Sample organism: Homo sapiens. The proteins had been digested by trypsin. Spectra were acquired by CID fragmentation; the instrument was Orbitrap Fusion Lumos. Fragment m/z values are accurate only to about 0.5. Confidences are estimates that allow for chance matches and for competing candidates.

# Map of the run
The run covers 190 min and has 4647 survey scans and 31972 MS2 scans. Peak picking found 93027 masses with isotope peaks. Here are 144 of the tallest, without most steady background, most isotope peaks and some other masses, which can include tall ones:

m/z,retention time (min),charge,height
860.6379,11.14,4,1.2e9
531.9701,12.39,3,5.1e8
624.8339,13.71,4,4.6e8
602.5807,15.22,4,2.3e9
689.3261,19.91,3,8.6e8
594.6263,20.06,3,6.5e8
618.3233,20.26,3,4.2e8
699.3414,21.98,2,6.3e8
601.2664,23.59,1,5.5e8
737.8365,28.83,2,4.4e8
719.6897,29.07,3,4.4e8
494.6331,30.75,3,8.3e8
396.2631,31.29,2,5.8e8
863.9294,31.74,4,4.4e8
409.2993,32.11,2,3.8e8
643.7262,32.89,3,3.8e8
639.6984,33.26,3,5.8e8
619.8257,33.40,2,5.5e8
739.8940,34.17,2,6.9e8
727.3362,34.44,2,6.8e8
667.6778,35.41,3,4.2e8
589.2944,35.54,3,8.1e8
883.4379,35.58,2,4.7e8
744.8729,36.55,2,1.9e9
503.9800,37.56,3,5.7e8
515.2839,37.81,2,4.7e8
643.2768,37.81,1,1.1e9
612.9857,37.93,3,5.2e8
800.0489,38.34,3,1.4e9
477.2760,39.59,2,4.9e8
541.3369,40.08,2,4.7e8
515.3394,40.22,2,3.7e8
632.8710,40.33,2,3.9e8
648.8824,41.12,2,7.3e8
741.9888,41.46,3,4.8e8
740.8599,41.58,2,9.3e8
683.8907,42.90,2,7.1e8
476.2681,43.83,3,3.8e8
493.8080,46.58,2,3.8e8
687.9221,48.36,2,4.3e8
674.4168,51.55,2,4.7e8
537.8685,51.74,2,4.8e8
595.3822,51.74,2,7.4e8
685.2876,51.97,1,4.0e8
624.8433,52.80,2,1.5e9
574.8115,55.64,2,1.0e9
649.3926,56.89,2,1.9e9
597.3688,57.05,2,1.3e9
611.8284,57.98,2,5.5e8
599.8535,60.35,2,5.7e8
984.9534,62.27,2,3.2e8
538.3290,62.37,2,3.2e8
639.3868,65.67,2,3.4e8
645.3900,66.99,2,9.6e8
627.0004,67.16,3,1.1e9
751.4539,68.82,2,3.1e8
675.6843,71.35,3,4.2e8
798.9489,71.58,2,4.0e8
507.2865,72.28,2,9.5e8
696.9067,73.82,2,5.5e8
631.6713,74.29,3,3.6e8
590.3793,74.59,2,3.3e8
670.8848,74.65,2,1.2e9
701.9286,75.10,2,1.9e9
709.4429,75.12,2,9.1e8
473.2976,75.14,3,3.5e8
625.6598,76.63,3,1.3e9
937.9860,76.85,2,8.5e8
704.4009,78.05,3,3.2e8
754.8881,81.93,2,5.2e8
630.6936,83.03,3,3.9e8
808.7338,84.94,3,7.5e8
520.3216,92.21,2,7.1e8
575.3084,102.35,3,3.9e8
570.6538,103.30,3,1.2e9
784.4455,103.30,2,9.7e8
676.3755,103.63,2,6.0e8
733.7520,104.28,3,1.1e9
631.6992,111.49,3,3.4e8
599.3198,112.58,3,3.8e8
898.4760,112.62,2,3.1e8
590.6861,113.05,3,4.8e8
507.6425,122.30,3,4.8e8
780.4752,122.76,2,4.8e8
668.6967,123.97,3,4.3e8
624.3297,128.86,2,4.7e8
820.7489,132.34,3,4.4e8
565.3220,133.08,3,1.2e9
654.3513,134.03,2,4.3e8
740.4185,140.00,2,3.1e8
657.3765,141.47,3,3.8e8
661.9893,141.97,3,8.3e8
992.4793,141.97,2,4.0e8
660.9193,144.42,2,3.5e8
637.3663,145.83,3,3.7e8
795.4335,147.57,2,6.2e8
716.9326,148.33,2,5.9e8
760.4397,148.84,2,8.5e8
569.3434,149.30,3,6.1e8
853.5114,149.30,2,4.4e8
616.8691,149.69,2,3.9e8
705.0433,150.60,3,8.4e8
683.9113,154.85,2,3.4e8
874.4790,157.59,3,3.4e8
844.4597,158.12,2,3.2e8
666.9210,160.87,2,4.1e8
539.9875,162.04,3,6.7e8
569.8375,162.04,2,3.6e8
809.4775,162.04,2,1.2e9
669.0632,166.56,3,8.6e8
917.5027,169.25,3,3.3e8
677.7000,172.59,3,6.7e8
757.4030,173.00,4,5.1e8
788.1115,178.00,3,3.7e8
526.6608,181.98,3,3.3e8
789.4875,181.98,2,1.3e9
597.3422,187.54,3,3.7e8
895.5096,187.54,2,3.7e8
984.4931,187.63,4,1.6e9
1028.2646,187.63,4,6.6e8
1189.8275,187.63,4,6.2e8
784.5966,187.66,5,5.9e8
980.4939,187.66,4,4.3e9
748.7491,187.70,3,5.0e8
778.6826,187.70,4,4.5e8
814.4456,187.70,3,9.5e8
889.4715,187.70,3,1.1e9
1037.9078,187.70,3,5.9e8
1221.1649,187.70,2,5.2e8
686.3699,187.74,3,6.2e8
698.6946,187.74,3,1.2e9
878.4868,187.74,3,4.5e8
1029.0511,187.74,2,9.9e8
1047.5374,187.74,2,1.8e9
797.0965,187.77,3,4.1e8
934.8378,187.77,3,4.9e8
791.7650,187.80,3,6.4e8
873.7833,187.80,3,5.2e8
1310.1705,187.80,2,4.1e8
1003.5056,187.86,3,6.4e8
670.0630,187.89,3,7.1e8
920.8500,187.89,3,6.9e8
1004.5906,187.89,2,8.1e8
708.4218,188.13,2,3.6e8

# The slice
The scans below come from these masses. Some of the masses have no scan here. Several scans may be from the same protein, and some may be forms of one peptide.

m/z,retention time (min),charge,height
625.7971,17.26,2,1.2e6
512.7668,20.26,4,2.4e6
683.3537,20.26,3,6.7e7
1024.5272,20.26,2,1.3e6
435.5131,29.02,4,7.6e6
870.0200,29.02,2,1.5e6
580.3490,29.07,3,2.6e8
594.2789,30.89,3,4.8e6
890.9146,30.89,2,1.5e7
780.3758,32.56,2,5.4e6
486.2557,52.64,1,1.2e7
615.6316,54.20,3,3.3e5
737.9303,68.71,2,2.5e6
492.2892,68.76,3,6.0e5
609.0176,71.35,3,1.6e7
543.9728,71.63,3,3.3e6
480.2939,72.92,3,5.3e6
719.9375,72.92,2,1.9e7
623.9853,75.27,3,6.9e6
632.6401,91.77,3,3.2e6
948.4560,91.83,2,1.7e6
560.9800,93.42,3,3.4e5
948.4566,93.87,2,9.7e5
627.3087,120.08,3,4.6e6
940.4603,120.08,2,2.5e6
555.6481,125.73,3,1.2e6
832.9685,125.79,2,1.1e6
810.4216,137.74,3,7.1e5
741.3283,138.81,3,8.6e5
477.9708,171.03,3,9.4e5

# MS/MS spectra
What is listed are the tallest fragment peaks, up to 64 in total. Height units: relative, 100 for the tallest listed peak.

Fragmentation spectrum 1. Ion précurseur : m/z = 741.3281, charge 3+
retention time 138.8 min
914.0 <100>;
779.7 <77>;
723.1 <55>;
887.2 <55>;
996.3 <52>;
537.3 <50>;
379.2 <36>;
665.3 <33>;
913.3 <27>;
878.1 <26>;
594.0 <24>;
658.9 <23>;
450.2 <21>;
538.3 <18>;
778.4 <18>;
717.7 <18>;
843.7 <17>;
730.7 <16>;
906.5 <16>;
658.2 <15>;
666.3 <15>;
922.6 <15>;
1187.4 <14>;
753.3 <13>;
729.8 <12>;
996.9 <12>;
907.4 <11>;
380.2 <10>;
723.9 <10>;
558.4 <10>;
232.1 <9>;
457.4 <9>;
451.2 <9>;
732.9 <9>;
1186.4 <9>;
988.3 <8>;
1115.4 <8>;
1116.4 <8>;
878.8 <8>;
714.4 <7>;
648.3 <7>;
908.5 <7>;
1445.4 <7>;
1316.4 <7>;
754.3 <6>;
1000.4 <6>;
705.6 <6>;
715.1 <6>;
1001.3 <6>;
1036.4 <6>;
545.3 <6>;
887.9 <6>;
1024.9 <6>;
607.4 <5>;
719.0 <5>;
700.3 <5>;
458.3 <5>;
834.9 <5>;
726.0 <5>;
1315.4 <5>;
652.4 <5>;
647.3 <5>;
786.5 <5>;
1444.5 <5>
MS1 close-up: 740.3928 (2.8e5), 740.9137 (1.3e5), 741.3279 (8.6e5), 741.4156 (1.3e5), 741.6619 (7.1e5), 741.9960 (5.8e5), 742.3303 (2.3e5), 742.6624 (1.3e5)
Interpreted peaks:
| m/z | ion |
|---|---|
| 232.1 | y2 |
| 379.2 | y3 |
| 450.2 | y4 |
| 537.3 | y5 |
| 665.3 | y6 |
| 778.4 | y7 |
| 1036.4 | y9 |
| 753.3 | b4 |
| 913.3 | b5 |
| 457.4 | b5²⁺ |
| 1000.4 | b6 |
| 1115.4 | b7 |
| 558.4 | b7²⁺ |
| 1186.4 | b8 |
| 594.0 | b8²⁺ |
| 1315.4 | b9 |
| 658.2 | b9²⁺ |
| 1444.5 | b10 |
| 723.1 | b10²⁺ |
| 779.7 | b11²⁺ |
| 843.7 | b12²⁺ |
| 887.2 | b13²⁺ |
| 922.6 | b14²⁺ |
| 996.3 | b15²⁺ |
| 1024.9 | b16²⁺ |
| 647.3 | y6-H2O |
| 648.3 | y6-NH3 |
| 545.3 | y10-H2O²⁺ |
| 878.1 | b13-H2O²⁺ |
| 380.2 | y3 iso1 |
| 538.3 | y5 iso1 |
| 666.3 | y6 iso1 |
| 754.3 | b4 iso1 |
Sequences that fit:
* [TMT6plex]-TC[Carbamidomethyl]DFC[Carbamidomethyl]SDAEELQSAFGR 0.99
From: DmX-like protein 1 (DMXL1, Q9Y485)

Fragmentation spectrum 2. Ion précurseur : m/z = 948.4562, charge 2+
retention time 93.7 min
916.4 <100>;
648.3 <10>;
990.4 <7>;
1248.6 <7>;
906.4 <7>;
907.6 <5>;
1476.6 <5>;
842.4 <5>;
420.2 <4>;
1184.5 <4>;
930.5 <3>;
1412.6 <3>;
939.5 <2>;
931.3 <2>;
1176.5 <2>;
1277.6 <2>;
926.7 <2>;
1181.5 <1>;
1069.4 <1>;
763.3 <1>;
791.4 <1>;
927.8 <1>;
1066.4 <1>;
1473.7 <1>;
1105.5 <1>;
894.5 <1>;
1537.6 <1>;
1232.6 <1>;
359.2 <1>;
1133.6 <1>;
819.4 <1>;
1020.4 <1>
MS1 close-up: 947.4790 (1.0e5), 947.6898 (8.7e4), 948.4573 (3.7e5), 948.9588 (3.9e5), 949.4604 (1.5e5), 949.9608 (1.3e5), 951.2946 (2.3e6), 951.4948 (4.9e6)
Interpreted peaks:
| m/z | ion |
|---|---|
| 420.2 | y3 |
| 648.3 | y5 |
| 763.3 | y6 |
| 990.4 | y8 |
| 359.2 | b1 |
| 791.4 | b5 |
| 906.4 | b6 |
| 1133.6 | b8 |
| 1248.6 | b9 |
| 1476.6 | b11 |
| 939.5 | parent-H2O²⁺ |
| 907.6 | b6 iso1 |
Sequences that fit:
* [TMT6plex]-EM[Oxidation]LTADNLDIDNMR 0.99
From: Pseudouridylate synthase 7 homolog (PUS7, Q96PZ0)

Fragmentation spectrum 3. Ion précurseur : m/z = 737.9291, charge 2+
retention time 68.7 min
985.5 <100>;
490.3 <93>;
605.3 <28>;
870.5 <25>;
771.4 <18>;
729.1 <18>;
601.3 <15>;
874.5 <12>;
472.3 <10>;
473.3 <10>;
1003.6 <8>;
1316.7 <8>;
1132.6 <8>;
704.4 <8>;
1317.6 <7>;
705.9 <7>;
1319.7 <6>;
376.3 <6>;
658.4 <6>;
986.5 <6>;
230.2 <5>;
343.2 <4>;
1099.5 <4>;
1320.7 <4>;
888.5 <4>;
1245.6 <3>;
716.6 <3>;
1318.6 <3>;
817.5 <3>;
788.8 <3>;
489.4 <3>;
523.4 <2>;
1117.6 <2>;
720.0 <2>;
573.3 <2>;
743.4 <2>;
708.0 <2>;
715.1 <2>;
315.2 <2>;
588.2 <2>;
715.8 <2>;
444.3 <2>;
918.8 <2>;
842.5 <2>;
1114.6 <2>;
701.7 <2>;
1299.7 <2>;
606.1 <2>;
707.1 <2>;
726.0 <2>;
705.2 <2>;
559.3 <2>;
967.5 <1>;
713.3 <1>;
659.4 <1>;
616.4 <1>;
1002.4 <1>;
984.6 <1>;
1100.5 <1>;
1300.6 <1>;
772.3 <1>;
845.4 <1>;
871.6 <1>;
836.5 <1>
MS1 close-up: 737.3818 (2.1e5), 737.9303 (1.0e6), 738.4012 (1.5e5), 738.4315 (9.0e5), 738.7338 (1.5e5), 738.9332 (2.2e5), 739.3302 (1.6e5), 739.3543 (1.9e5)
Interpreted peaks:
| m/z | ion |
|---|---|
| 376.3 | y1 |
| 490.3 | y2 |
| 605.3 | y3 |
| 704.4 | y4 |
| 817.5 | y5 |
| 874.5 | y6 |
| 1003.6 | y7 |
| 1132.6 | y8 |
| 343.2 | b1 |
| 472.3 | b2 |
| 601.3 | b3 |
| 658.4 | b4 |
| 771.4 | b5 |
| 870.5 | b6 |
| 985.5 | b7 |
| 1099.5 | b8 |
| 588.2 | y3-NH3 |
| 1114.6 | y8-H2O |
| 967.5 | b7-H2O |
| 315.2 | a1 |
| 444.3 | a2 |
| 573.3 | a3 |
| 743.4 | a5 |
| 729.1 | parent-H2O²⁺ |
| 659.4 | b4 iso1 |
| 772.3 | b5 iso1 |
| 871.6 | b6 iso1 |
| 1100.5 | b8 iso1 |
Sequences that fit:
* [TMT6plex]-LEEGLVN[Deamidated]NK[TMT6plex] 0.98
From: WD repeat-containing protein 36 (WDR36, Q8NI36)

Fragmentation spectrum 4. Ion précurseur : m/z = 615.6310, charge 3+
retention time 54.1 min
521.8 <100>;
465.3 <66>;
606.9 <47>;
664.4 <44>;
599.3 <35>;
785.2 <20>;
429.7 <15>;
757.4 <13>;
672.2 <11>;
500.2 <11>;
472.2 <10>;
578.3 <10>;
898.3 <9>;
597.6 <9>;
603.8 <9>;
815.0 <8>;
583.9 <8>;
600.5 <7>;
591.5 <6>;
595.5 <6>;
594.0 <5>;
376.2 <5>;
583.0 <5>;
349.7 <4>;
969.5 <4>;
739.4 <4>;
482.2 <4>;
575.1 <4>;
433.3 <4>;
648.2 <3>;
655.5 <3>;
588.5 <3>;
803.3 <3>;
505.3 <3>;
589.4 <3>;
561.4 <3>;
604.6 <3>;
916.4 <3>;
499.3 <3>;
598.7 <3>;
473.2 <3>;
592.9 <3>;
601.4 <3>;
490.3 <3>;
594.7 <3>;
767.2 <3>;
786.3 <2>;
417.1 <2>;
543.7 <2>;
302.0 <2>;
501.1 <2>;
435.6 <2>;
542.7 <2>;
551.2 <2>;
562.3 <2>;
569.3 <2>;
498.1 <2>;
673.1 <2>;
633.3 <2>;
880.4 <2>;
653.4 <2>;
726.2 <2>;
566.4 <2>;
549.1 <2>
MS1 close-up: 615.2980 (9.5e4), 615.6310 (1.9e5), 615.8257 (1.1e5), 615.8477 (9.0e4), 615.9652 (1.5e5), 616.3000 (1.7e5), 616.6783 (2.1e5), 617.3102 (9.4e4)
Interpreted peaks:
| m/z | ion |
|---|---|
| 376.2 | y1 |
| 433.3 | y2 |
| 561.4 | y3 |
| 429.7 | y5²⁺ |
| 465.3 | y6²⁺ |
| 521.8 | y7²⁺ |
| 578.3 | y8²⁺ |
| 606.9 | y9²⁺ |
| 664.4 | y10²⁺ |
| 757.4 | y11²⁺ |
| 815.0 | y12²⁺ |
| 633.3 | b5 |
| 803.3 | b7 |
| 916.4 | b8 |
| 500.2 | b4-H2O |
| 672.2 | b6-H2O |
| 785.2 | b7-H2O |
| 898.3 | b8-H2O |
| 501.1 | b4-H2O iso1 |
| 673.1 | b6-H2O iso1 |
| 786.3 | b7-H2O iso1 |
Sequences that fit:
* ESDWDGIIAC[Carbamidomethyl]HQGK[TMT6plex] 0.99
From: WD repeat-containing protein 36 (WDR36, Q8NI36)

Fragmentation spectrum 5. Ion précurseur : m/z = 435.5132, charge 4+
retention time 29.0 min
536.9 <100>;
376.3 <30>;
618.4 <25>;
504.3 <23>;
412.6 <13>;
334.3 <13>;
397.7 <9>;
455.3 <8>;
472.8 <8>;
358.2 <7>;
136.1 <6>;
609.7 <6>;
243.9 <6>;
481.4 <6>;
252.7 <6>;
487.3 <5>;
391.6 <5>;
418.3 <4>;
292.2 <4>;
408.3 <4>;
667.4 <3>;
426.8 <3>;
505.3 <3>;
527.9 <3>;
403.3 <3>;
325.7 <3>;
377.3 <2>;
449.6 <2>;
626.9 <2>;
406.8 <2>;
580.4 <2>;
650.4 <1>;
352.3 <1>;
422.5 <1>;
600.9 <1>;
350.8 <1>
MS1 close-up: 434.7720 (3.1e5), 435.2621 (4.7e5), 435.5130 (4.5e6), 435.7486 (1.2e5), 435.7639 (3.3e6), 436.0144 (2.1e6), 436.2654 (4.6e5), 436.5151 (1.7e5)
Interpreted peaks:
| m/z | ion |
|---|---|
| 376.3 | y1 |
| 504.3 | y2 |
| 252.7 | y2²⁺ |
| 667.4 | y3 |
| 334.3 | y3²⁺ |
| 408.3 | b3²⁺ |
| 472.8 | b4²⁺ |
| 536.9 | b5²⁺ |
| 618.4 | b6²⁺ |
| 358.2 | y1-H2O |
| 487.3 | y2-NH3 |
| 136.1 | imm. Y |
| 377.3 | y1 iso1 |
| 505.3 | y2 iso1 |
Sequences that fit:
* [TMT6plex]-K[TMT6plex]LDEQYQK[TMT6plex] 0.99
From: Prefoldin subunit 3 (VBP1, P61758)

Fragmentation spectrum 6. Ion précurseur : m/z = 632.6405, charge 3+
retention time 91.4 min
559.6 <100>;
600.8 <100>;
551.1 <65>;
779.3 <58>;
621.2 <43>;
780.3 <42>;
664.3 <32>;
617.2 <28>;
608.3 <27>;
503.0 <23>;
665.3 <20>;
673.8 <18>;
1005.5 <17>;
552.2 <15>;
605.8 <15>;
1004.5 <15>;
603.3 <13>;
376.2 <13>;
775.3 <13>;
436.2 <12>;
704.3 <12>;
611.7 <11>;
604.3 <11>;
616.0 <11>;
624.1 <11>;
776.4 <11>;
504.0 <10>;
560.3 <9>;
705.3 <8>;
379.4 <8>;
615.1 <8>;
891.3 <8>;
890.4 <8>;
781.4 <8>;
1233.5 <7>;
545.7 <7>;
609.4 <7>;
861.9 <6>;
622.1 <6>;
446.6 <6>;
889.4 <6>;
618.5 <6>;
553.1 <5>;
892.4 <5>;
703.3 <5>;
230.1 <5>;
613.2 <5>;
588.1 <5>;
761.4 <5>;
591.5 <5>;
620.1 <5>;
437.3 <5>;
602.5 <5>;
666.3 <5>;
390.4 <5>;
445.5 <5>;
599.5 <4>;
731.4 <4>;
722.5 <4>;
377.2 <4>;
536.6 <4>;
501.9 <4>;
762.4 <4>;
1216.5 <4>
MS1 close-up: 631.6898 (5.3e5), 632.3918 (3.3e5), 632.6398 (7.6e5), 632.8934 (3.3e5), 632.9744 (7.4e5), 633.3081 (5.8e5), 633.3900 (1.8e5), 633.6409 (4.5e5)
Interpreted peaks:
| m/z | ion |
|---|---|
| 436.2 | y3 |
| 551.1 | y4 |
| 664.3 | y5 |
| 779.3 | y6 |
| 446.6 | y7²⁺ |
| 603.3 | b3 |
| 704.3 | b4 |
| 775.3 | b5 |
| 890.4 | b6 |
| 1004.5 | b7 |
| 503.0 | b7²⁺ |
| 559.6 | b8²⁺ |
| 617.2 | b9²⁺ |
| 673.8 | b10²⁺ |
| 437.3 | y3 iso1 |
| 552.2 | y4 iso1 |
Sequences that fit:
* [TMT6plex]-EMLTADNLDIDNM[Oxidation]R 0.99
From: Pseudouridylate synthase 7 homolog (PUS7, Q96PZ0)

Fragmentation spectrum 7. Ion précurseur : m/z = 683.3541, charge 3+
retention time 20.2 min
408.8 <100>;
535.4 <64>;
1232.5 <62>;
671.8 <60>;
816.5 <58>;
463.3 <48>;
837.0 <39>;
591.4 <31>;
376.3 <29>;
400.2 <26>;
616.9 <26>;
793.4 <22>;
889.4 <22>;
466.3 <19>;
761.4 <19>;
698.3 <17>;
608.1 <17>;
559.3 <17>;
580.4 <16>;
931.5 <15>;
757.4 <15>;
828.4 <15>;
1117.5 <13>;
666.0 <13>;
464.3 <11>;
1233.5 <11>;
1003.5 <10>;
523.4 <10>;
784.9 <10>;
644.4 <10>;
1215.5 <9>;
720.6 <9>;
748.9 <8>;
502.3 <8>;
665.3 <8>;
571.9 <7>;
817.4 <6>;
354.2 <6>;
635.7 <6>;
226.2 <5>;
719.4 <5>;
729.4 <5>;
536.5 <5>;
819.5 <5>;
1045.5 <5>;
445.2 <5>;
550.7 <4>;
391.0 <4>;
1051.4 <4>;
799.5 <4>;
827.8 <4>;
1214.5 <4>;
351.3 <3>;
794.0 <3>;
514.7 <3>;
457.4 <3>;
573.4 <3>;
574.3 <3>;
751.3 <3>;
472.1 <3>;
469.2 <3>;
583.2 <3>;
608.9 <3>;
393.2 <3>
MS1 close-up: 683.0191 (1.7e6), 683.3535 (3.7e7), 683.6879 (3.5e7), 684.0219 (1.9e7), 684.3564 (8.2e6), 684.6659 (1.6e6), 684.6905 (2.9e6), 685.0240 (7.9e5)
Interpreted peaks:
| m/z | ion |
|---|---|
| 376.3 | y1 |
| 463.3 | y2 |
| 591.4 | y3 |
| 719.4 | y4 |
| 816.5 | y5 |
| 408.8 | y5²⁺ |
| 931.5 | y6 |
| 466.3 | y6²⁺ |
| 1045.5 | y7 |
| 523.4 | y7²⁺ |
| 580.4 | y8²⁺ |
| 644.4 | y9²⁺ |
| 757.4 | y11²⁺ |
| 828.4 | y13²⁺ |
| 393.2 | b1 |
| 535.4 | b3 |
| 761.4 | b5 |
| 889.4 | b6 |
| 1003.5 | b7 |
| 502.3 | b7²⁺ |
| 1117.5 | b8 |
| 559.3 | b8²⁺ |
| 1232.5 | b9 |
| 616.9 | b9²⁺ |
| 665.3 | b10²⁺ |
| 729.4 | b11²⁺ |
| 837.0 | b13²⁺ |
| 573.4 | y3-H2O |
| 799.5 | y5-NH3 |
| 1214.5 | b9-H2O |
| 1215.5 | b9-NH3 |
| 720.6 | b11-H2O²⁺ |
| 793.4 | b12²⁺ or y12²⁺ |
| 536.5 | b3 iso1 |
| 817.4 | y5 iso1 |
| 1233.5 | b9 iso1 |
Sequences that fit:
* [TMT6plex]-YAAPEQNNDPQQSK[TMT6plex] 0.99
From: WD repeat-containing protein 36 (WDR36, Q8NI36)

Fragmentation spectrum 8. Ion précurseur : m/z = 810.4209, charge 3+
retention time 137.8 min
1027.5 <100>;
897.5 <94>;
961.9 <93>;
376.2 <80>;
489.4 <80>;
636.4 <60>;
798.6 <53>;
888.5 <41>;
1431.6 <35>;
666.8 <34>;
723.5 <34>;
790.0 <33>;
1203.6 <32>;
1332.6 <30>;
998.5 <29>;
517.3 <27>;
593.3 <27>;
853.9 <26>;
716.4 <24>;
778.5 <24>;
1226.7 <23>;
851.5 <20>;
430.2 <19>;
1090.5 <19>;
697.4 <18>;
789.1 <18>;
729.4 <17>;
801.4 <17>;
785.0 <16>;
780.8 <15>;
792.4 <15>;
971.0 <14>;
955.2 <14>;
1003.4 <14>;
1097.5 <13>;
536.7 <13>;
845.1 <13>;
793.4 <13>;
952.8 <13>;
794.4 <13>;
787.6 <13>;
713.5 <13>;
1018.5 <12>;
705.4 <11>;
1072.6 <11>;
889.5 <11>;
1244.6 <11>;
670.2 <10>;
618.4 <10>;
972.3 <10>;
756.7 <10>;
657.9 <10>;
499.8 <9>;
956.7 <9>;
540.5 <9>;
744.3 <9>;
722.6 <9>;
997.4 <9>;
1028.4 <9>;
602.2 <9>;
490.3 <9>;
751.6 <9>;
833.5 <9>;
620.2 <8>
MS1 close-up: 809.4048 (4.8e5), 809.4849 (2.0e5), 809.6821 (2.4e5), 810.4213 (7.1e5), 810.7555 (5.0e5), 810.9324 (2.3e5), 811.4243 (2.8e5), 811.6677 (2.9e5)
Interpreted peaks:
| m/z | ion |
|---|---|
| 376.2 | y1 |
| 489.4 | y2 |
| 636.4 | y3 |
| 723.5 | y4 |
| 851.5 | y5 |
| 998.5 | y6 |
| 499.8 | y6²⁺ |
| 1097.5 | y7 |
| 1226.7 | y8 |
| 670.2 | y9²⁺ |
| 430.2 | b2 |
| 517.3 | b3 |
| 729.4 | b5 |
| 1003.4 | b8 |
| 1090.5 | b9 |
| 1203.6 | b10 |
| 602.2 | b10²⁺ |
| 1332.6 | b11 |
| 666.8 | b11²⁺ |
| 1431.6 | b12 |
| 716.4 | b12²⁺ |
| 790.0 | b13²⁺ |
| 853.9 | b14²⁺ |
| 897.5 | b15²⁺ |
| 971.0 | b16²⁺ |
| 1027.5 | b17²⁺ |
| 618.4 | y3-H2O |
| 833.5 | y5-H2O |
| 536.7 | b9-H2O²⁺ |
| 593.3 | b10-H2O²⁺ |
| 657.9 | b11-H2O²⁺ |
| 888.5 | b15-H2O²⁺ |
| 961.9 | b16-H2O²⁺ |
| 1018.5 | b17-H2O²⁺ |
| 490.3 | y2 iso1 |
Sequences that fit:
* [TMT6plex]-SLSPDC[Carbamidomethyl]GGSIEVM[Oxidation]QSFLK[TMT6plex] 0.99
From: WD repeat-containing protein 36 (WDR36, Q8NI36)

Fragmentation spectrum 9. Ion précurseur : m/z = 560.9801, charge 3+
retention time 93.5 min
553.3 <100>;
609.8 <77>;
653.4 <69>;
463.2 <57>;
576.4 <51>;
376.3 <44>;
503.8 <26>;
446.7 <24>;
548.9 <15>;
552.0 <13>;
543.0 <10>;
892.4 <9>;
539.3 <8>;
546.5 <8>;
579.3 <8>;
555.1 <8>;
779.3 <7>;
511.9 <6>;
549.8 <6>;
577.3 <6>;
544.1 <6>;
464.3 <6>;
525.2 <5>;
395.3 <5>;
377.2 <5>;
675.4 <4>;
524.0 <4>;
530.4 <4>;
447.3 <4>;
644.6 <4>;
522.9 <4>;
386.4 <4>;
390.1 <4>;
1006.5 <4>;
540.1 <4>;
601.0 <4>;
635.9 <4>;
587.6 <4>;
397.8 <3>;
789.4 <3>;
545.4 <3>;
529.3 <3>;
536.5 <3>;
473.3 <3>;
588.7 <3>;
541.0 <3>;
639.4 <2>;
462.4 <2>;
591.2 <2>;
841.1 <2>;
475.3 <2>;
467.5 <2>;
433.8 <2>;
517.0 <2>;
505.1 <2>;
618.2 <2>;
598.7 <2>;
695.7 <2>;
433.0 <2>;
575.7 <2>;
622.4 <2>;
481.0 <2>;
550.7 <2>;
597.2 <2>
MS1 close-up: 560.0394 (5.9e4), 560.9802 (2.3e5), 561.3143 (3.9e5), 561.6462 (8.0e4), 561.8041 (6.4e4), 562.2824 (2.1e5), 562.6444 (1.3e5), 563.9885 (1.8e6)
Interpreted peaks:
| m/z | ion |
|---|---|
| 376.3 | y1 |
| 463.2 | y2 |
| 576.4 | y3 |
| 675.4 | y4 |
| 789.4 | y5 |
| 395.3 | y5²⁺ |
| 779.3 | b5 |
| 390.1 | b5²⁺ |
| 892.4 | b6 |
| 446.7 | b6²⁺ |
| 1006.5 | b7 |
| 503.8 | b7²⁺ |
| 553.3 | b8²⁺ |
| 609.8 | b9²⁺ |
| 653.4 | b10²⁺ |
| 377.2 | y1 iso1 |
| 464.3 | y2 iso1 |
| 577.3 | y3 iso1 |
Sequences that fit:
* [TMT6plex]-DTM[Oxidation]DAINVLSK[TMT6plex] 0.99
From: Pseudouridylate synthase 7 homolog (PUS7, Q96PZ0)

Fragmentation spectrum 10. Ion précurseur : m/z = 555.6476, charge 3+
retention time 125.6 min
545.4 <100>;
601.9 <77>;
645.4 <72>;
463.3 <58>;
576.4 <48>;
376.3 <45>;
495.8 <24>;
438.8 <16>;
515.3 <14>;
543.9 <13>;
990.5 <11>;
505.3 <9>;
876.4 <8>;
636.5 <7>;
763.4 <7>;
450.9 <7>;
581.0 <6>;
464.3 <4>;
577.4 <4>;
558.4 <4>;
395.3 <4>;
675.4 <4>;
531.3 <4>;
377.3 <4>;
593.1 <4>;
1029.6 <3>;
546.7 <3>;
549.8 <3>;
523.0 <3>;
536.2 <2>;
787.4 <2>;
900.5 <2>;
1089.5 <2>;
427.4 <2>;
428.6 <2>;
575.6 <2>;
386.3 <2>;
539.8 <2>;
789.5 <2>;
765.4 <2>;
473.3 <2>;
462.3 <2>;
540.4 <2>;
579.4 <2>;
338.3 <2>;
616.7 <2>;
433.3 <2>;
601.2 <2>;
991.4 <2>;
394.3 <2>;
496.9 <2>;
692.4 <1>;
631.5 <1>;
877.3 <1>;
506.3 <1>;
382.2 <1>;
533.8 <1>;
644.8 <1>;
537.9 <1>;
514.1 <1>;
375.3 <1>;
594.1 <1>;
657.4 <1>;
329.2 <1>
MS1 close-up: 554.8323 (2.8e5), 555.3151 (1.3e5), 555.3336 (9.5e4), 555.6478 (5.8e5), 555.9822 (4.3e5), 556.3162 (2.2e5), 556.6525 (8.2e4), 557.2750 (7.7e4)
Relative to scan 9, this peptide measures about 16.00 Da lighter. Recurring here: that scan's y1, y2, y3, y4, y5 and y5²⁺. Shifted by that mass, divided by the ion's charge: that scan's b5 to 763.4, b6 to 876.4, b6²⁺ to 438.8, b7 to 990.5, b7²⁺ to 495.8.
Interpreted peaks:
| m/z | ion |
|---|---|
| 376.3 | y1 |
| 463.3 | y2 |
| 576.4 | y3 |
| 675.4 | y4 |
| 789.5 | y5 |
| 395.3 | y5²⁺ |
| 763.4 | b5 |
| 876.4 | b6 |
| 438.8 | b6²⁺ |
| 990.5 | b7 |
| 495.8 | b7²⁺ |
| 1089.5 | b8 |
| 601.9 | b9²⁺ |
| 645.4 | b10²⁺ |
| 558.4 | y3-H2O |
| 386.3 | y5-H2O²⁺ |
| 636.5 | b10-H2O²⁺ |
| 377.3 | y1 iso1 |
| 464.3 | y2 iso1 |
| 877.3 | b6 iso1 |
| 991.4 | b7 iso1 |
Sequences that fit:
* [TMT6plex]-DTMDAINVLSK[TMT6plex] 0.99
From: Pseudouridylate synthase 7 homolog (PUS7, Q96PZ0)

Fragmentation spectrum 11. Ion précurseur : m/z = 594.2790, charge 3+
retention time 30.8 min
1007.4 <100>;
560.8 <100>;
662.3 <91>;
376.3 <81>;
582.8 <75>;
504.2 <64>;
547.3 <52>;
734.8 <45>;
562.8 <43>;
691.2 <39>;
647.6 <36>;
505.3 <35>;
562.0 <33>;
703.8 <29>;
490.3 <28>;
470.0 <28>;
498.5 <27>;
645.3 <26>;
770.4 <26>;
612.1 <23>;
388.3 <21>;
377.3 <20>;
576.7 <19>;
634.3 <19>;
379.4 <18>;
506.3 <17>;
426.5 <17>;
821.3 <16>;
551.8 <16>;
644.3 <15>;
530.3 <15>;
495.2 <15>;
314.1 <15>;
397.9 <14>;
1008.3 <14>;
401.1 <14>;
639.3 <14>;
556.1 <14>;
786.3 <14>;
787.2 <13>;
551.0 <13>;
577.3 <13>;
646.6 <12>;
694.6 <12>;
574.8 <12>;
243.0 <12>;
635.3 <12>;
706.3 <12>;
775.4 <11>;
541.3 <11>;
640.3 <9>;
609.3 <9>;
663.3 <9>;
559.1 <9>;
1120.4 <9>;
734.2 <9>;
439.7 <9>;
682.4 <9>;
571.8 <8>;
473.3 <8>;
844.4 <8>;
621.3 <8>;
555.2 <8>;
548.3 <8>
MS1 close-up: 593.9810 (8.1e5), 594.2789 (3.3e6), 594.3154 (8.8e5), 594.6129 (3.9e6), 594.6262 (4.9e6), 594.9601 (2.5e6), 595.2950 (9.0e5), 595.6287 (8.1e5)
Interpreted peaks:
| m/z | ion |
|---|---|
| 376.3 | y1 |
| 634.3 | y3 |
| 397.9 | y4²⁺ |
| 498.5 | y7²⁺ |
| 555.2 | y8²⁺ |
| 612.1 | y9²⁺ |
| 647.6 | y10²⁺ |
| 691.2 | y11²⁺ |
| 734.8 | y12²⁺ |
| 243.0 | b2 |
| 314.1 | b3 |
| 401.1 | b4 |
| 559.1 | b6 |
| 786.3 | b8 |
| 541.3 | b6-H2O |
| 377.3 | y1 iso1 |
Sequences that fit:
* [Acetyl]-AEASSANLGSGC[Carbamidomethyl]EEK[TMT6plex] 0.99
From: Polyamine-modulated factor 1 (PMF1, Q6P1K2)

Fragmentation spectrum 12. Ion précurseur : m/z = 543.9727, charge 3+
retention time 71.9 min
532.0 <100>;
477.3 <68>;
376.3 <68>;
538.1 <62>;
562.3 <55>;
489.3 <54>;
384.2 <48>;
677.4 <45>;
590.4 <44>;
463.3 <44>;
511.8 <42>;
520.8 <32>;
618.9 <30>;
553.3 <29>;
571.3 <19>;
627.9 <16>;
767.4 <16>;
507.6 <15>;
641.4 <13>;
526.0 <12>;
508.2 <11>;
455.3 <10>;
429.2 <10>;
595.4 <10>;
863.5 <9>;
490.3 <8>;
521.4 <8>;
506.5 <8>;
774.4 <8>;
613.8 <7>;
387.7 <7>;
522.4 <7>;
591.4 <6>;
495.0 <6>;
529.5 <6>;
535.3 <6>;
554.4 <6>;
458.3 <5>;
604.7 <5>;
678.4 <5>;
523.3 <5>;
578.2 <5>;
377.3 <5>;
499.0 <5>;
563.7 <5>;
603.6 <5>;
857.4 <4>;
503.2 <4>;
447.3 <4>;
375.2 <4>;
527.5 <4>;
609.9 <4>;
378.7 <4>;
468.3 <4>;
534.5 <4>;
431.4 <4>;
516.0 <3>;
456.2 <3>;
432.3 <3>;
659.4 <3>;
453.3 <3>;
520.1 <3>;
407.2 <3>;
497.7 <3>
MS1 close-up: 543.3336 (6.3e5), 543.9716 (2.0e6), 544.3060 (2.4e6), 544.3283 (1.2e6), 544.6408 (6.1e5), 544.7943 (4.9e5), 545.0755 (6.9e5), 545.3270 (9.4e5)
Interpreted peaks:
| m/z | ion |
|---|---|
| 376.3 | y1 |
| 489.3 | y2 |
| 590.4 | y3 |
| 677.4 | y4 |
| 863.5 | y5 |
| 458.3 | b2 |
| 595.4 | b3 |
| 767.4 | b5 |
| 384.2 | b5²⁺ |
| 477.3 | b6²⁺ |
| 520.8 | b7²⁺ |
| 571.3 | b8²⁺ |
| 627.9 | b9²⁺ |
| 659.4 | y4-H2O |
| 562.3 | b8-H2O²⁺ |
| 618.9 | b9-H2O²⁺ |
| 538.1 | parent-H2O³⁺ |
| 377.3 | y1 iso1 |
| 490.3 | y2 iso1 |
| 591.4 | y3 iso1 |
| 678.4 | y4 iso1 |
Sequences that fit:
* [TMT6plex]-LDHGDWSTLK[TMT6plex] 0.99
From: Cytoplasmic dynein 2 intermediate chain 2 (DYNC2I2, Q96EX3)

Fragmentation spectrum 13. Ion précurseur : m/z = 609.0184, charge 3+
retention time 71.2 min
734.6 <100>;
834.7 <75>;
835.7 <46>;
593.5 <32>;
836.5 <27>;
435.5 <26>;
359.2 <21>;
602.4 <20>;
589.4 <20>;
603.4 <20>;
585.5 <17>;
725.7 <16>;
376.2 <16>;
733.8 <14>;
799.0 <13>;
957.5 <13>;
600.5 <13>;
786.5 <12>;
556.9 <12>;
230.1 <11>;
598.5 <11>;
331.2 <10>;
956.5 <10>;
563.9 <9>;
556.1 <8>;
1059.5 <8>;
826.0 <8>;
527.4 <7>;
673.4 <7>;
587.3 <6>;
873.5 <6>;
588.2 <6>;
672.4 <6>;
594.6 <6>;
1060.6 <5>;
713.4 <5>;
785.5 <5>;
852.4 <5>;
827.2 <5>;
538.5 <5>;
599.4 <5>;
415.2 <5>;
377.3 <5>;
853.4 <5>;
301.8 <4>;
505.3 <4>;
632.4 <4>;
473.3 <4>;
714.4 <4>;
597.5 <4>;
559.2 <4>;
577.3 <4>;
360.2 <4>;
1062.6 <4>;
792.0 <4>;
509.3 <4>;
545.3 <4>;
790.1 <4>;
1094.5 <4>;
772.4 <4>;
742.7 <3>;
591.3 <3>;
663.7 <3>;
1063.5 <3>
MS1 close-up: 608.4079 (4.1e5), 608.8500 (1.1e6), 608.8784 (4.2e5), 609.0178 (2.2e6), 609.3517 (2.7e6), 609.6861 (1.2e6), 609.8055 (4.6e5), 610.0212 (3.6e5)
Interpreted peaks:
| m/z | ion |
|---|---|
| 376.2 | y1 |
| 505.3 | y2 |
| 602.4 | y3 |
| 772.4 | y5 |
| 956.5 | y7 |
| 556.9 | y8²⁺ |
| 733.8 | y11²⁺ |
| 359.2 | b1 |
| 713.4 | b4 |
| 435.5 | b5²⁺ |
| 556.1 | b8²⁺ |
| 725.7 | b11²⁺ |
| 509.3 | b3-H2O |
| 331.2 | a1 |
| 360.2 | b1 iso1 |
| 377.3 | y1 iso1 |
Sequences that fit:
* [TMT6plex]-EPAWRPSGIPEK[TMT6plex] 0.99
From: Polyamine-modulated factor 1 (PMF1, Q6P1K2)

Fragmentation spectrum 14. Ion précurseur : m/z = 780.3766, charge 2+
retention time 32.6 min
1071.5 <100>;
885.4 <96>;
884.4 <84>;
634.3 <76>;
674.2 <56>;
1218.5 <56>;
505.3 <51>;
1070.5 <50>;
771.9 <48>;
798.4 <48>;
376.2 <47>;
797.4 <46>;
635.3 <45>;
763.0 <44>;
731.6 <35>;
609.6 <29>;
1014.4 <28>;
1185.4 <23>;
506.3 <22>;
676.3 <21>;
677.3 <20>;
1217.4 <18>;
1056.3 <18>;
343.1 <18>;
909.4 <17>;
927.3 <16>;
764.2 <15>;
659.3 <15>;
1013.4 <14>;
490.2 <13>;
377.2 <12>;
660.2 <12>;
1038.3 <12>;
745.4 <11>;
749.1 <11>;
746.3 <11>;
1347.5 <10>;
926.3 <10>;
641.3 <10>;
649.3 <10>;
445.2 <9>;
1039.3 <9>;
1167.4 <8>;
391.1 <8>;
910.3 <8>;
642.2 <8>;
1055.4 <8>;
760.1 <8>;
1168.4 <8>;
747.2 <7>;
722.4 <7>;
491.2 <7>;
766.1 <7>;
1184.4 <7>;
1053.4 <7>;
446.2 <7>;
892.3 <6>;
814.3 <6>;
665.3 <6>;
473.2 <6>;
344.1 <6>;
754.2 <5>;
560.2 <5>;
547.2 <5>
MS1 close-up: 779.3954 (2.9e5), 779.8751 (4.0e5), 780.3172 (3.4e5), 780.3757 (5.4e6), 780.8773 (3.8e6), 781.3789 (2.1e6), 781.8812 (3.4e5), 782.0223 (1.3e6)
Interpreted peaks:
| m/z | ion |
|---|---|
| 376.2 | y1 |
| 505.3 | y2 |
| 634.3 | y3 |
| 797.4 | y4 |
| 884.4 | y5 |
| 1013.4 | y6 |
| 1070.5 | y7 |
| 1217.4 | y8 |
| 674.2 | y9²⁺ |
| 343.1 | b3 |
| 490.2 | b4 |
| 547.2 | b5 |
| 676.3 | b6 |
| 926.3 | b8 |
| 1055.4 | b9 |
| 1184.4 | b10 |
| 1053.4 | y7-NH3 |
| 473.2 | b4-NH3 |
| 659.3 | b6-NH3 |
| 745.4 | b7-H2O |
| 909.4 | b8-NH3 |
| 1038.3 | b9-NH3 |
| 1167.4 | b10-NH3 |
| 377.2 | y1 iso1 |
| 506.3 | y2 iso1 |
| 910.3 | b8-NH3 iso1 |
| 1039.3 | b9-NH3 iso1 |
| 1168.4 | b10-NH3 iso1 |
Sequences that fit:
* VNEFGESYEEK[TMT6plex] 0.99
From: Lipid scramblase CLPTM1L (CLPTM1L, Q96KA5)

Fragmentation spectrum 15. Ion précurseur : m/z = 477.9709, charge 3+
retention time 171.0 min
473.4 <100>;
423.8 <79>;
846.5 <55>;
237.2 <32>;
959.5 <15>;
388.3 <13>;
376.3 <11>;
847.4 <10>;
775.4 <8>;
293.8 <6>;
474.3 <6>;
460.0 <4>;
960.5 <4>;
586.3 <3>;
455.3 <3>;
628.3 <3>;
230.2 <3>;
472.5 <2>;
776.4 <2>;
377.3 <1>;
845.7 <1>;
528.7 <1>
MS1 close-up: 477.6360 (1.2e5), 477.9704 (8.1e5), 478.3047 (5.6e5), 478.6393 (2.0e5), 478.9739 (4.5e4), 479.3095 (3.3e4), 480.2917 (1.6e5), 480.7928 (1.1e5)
Interpreted peaks:
| m/z | ion |
|---|---|
| 376.3 | y1 |
| 473.4 | y2 |
| 237.2 | y2²⁺ |
| 586.3 | y3 |
| 293.8 | y3²⁺ |
| 628.3 | b4 |
| 775.4 | b5 |
| 388.3 | b5²⁺ |
| 846.5 | b6 |
| 423.8 | b6²⁺ |
| 959.5 | b7 |
| 455.3 | y2-H2O |
| 377.3 | y1 iso1 |
| 474.3 | y2 iso1 |
| 776.4 | b5 iso1 |
| 847.4 | b6 iso1 |
| 960.5 | b7 iso1 |
Sequences that fit:
* [TMT6plex]-LAVDFALPK[TMT6plex] 0.99
From: Mesoderm induction early response protein 2 (MIER2, Q8N344)

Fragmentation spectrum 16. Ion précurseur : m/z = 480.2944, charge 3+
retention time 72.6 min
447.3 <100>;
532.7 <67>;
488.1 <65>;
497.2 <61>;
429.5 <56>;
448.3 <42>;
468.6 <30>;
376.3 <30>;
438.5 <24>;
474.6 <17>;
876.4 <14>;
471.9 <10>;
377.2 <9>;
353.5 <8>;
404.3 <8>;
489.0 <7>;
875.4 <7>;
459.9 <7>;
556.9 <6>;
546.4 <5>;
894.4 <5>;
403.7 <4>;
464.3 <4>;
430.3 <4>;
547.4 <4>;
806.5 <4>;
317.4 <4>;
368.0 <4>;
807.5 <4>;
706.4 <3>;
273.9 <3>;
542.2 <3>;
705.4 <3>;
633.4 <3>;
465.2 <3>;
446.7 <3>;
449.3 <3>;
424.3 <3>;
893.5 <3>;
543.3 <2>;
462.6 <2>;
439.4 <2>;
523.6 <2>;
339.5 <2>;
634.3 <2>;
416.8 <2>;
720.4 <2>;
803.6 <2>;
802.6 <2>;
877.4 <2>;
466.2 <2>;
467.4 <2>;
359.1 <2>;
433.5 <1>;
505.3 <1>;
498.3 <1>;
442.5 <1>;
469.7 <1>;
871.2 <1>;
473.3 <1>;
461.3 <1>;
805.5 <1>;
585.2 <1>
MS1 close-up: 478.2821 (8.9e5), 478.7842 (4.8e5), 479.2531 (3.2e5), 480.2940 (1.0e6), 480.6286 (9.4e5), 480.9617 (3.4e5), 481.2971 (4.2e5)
Interpreted peaks:
| m/z | ion |
|---|---|
| 376.3 | y1 |
| 447.3 | y2 |
| 546.4 | y3 |
| 633.4 | y4 |
| 317.4 | y4²⁺ |
| 368.0 | y5²⁺ |
| 542.2 | b3 |
| 705.4 | b4 |
| 806.5 | b5 |
| 403.7 | b5²⁺ |
| 893.5 | b6 |
| 497.2 | b7²⁺ |
| 532.7 | b8²⁺ |
| 876.4 | b6-NH3 |
| 438.5 | b6-H2O²⁺ |
| 488.1 | b7-H2O²⁺ |
| 474.6 | parent-H2O³⁺ |
| 377.2 | y1 iso1 |
| 877.4 | b6-NH3 iso1 |
Sequences that fit:
* [TMT6plex]-LQAYTSVAK[TMT6plex] 0.99
From: Nck-associated protein 1-like (NCKAP1L, P55160)

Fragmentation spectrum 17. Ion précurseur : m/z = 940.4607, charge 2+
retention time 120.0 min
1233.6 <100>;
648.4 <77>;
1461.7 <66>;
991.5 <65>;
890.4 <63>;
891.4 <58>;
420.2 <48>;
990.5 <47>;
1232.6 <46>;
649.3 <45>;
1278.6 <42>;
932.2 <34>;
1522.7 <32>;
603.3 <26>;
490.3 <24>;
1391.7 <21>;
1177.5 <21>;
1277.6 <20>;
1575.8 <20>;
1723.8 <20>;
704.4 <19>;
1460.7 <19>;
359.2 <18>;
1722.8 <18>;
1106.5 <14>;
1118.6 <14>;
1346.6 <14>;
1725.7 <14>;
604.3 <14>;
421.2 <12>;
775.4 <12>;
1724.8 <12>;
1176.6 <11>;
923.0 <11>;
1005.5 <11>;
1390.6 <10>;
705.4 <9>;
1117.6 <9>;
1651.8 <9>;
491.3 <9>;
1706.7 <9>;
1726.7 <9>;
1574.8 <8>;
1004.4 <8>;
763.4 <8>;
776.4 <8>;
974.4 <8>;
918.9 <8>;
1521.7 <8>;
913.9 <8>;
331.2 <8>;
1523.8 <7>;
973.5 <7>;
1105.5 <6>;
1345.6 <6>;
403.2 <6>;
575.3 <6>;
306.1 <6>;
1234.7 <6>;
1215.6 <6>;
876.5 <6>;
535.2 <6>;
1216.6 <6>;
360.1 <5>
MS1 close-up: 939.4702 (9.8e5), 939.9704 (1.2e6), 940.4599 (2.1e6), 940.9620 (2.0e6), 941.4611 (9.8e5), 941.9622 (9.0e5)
Compared with scan 2, this peptide measures about 15.99 Da lighter. Shared peaks include scan 2's b1, y3, y5, y6 and y8. Moved by the same mass: scan 2's b5 to 775.4, b6 to 890.4, b8 to 1117.6, b9 to 1232.6, b11 to 1460.7.
Interpreted peaks:
| m/z | ion |
|---|---|
| 306.1 | y2 |
| 420.2 | y3 |
| 535.2 | y4 |
| 648.4 | y5 |
| 763.4 | y6 |
| 876.5 | y7 |
| 990.5 | y8 |
| 1105.5 | y9 |
| 1176.6 | y10 |
| 1277.6 | y11 |
| 1390.6 | y12 |
| 1521.7 | y13 |
| 359.2 | b1 |
| 490.3 | b2 |
| 603.3 | b3 |
| 704.4 | b4 |
| 775.4 | b5 |
| 890.4 | b6 |
| 1004.4 | b7 |
| 1117.6 | b8 |
| 1232.6 | b9 |
| 1345.6 | b10 |
| 1460.7 | b11 |
| 1574.8 | b12 |
| 403.2 | y3-NH3 |
| 973.5 | y8-NH3 |
| 1215.6 | b9-NH3 |
| 331.2 | a1 |
| 575.3 | a3 |
| 360.1 | b1 iso1 |
| 421.2 | y3 iso1 |
| 491.3 | b2 iso1 |
| 604.3 | b3 iso1 |
| 705.4 | b4 iso1 |
| 1216.6 | b9-NH3 iso1 |
Sequences that fit:
* [TMT6plex]-EMLTADNLDIDNMR 0.99
From: Pseudouridylate synthase 7 homolog (PUS7, Q96PZ0)

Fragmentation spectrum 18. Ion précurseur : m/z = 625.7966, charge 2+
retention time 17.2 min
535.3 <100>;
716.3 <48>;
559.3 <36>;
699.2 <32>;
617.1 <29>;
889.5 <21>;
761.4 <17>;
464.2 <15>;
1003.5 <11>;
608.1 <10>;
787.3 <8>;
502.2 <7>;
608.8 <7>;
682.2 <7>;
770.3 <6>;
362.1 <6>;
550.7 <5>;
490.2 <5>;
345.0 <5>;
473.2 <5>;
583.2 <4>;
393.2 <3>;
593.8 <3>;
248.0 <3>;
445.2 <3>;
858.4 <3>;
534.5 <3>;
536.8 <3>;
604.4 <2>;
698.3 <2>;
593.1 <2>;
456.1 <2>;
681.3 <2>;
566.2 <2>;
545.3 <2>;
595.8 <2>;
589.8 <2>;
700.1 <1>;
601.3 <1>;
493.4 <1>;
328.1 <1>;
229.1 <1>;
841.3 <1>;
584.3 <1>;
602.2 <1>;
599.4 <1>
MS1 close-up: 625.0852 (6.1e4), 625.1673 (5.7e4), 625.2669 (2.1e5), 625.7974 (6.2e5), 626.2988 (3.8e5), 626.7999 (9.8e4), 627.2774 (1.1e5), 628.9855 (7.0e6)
Against scan 7, the neutral mass is about 797.46 Da lighter. Recurring here: that scan's b1, b3, b5, b6 and b7. Shifted by that mass: that scan's y7 to 248.0 (y2 here).
Interpreted peaks:
| m/z | ion |
|---|---|
| 248.0 | y2 |
| 362.1 | y3 |
| 490.2 | y4 |
| 716.3 | y6 |
| 787.3 | y7 |
| 858.4 | y8 |
| 393.2 | b1 |
| 464.2 | b2 |
| 535.3 | b3 |
| 761.4 | b5 |
| 889.5 | b6 |
| 1003.5 | b7 |
| 345.0 | y3-NH3 |
| 473.2 | y4-NH3 |
| 698.3 | y6-H2O |
| 699.2 | y6-NH3 |
| 770.3 | y7-NH3 |
| 604.4 | a4 |
| 617.1 | parent-H2O²⁺ |
| 700.1 | y6-NH3 iso1 |
Sequences that fit:
* [TMT6plex]-YAAPEQNND 0.99
From: WD repeat-containing protein 36 (WDR36, Q8NI36)

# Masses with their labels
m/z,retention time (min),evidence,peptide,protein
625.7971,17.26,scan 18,[TMT6plex]-YAAPEQNND,WDR36
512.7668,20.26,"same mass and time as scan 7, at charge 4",[TMT6plex]-YAAPEQNNDPQQSK[TMT6plex],WDR36
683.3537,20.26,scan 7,[TMT6plex]-YAAPEQNNDPQQSK[TMT6plex],WDR36
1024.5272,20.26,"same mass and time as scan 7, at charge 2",[TMT6plex]-YAAPEQNNDPQQSK[TMT6plex],WDR36
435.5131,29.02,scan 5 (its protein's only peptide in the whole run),[TMT6plex]-K[TMT6plex]LDEQYQK[TMT6plex],VBP1 (rests on one peptide)
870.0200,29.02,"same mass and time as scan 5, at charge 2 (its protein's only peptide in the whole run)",[TMT6plex]-K[TMT6plex]LDEQYQK[TMT6plex],VBP1 (rests on one peptide)
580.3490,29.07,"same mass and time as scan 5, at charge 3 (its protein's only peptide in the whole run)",[TMT6plex]-K[TMT6plex]LDEQYQK[TMT6plex],VBP1 (rests on one peptide)
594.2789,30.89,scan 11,[Acetyl]-AEASSANLGSGC[Carbamidomethyl]EEK[TMT6plex],PMF1
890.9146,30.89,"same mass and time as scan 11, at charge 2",[Acetyl]-AEASSANLGSGC[Carbamidomethyl]EEK[TMT6plex],PMF1
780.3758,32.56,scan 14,VNEFGESYEEK[TMT6plex],CLPTM1L
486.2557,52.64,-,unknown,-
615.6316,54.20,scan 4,ESDWDGIIAC[Carbamidomethyl]HQGK[TMT6plex],WDR36
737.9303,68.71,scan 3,[TMT6plex]-LEEGLVN[Deamidated]NK[TMT6plex],WDR36
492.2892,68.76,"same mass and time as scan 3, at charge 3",[TMT6plex]-LEEGLVN[Deamidated]NK[TMT6plex],WDR36
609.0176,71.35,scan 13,[TMT6plex]-EPAWRPSGIPEK[TMT6plex],PMF1
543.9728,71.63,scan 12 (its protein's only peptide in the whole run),[TMT6plex]-LDHGDWSTLK[TMT6plex],DYNC2I2 (rests on one peptide)
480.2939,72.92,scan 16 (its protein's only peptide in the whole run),[TMT6plex]-LQAYTSVAK[TMT6plex],NCKAP1L (rests on one peptide)
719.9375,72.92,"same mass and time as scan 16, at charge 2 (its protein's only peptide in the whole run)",[TMT6plex]-LQAYTSVAK[TMT6plex],NCKAP1L (rests on one peptide)
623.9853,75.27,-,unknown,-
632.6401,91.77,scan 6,[TMT6plex]-EMLTADNLDIDNM[Oxidation]R,PUS7
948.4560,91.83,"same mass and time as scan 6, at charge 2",[TMT6plex]-EMLTADNLDIDNM[Oxidation]R,PUS7
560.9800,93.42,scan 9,[TMT6plex]-DTM[Oxidation]DAINVLSK[TMT6plex],PUS7
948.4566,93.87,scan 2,[TMT6plex]-EM[Oxidation]LTADNLDIDNMR,PUS7
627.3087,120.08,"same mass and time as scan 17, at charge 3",[TMT6plex]-EMLTADNLDIDNMR,PUS7
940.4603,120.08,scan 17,[TMT6plex]-EMLTADNLDIDNMR,PUS7
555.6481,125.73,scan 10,[TMT6plex]-DTMDAINVLSK[TMT6plex],PUS7
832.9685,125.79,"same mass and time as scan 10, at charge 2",[TMT6plex]-DTMDAINVLSK[TMT6plex],PUS7
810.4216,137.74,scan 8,[TMT6plex]-SLSPDC[Carbamidomethyl]GGSIEVM[Oxidation]QSFLK[TMT6plex],WDR36
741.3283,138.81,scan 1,[TMT6plex]-TC[Carbamidomethyl]DFC[Carbamidomethyl]SDAEELQSAFGR,DMXL1
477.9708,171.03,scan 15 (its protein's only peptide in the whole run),[TMT6plex]-LAVDFALPK[TMT6plex],MIER2 (rests on one peptide)

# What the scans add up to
- Scans 2, 6, 9, 10 and 17: 2 peptides of Pseudouridylate synthase 7 homolog (PUS7, Q96PZ0). These scans cover residues 268-278 and 549-562 of its 661 residues.
- Scans 3, 4, 7, 8 and 18: 5 peptides of WD repeat-containing protein 36 (WDR36, Q8NI36). These scans cover residues 398-411, 745-758, 775-783 and 805-822 of its 895 residues.
- Scans 11 and 13: 2 peptides of Polyamine-modulated factor 1 (PMF1, Q6P1K2). These scans cover residues 2-16 and 120-131 of its 205 residues.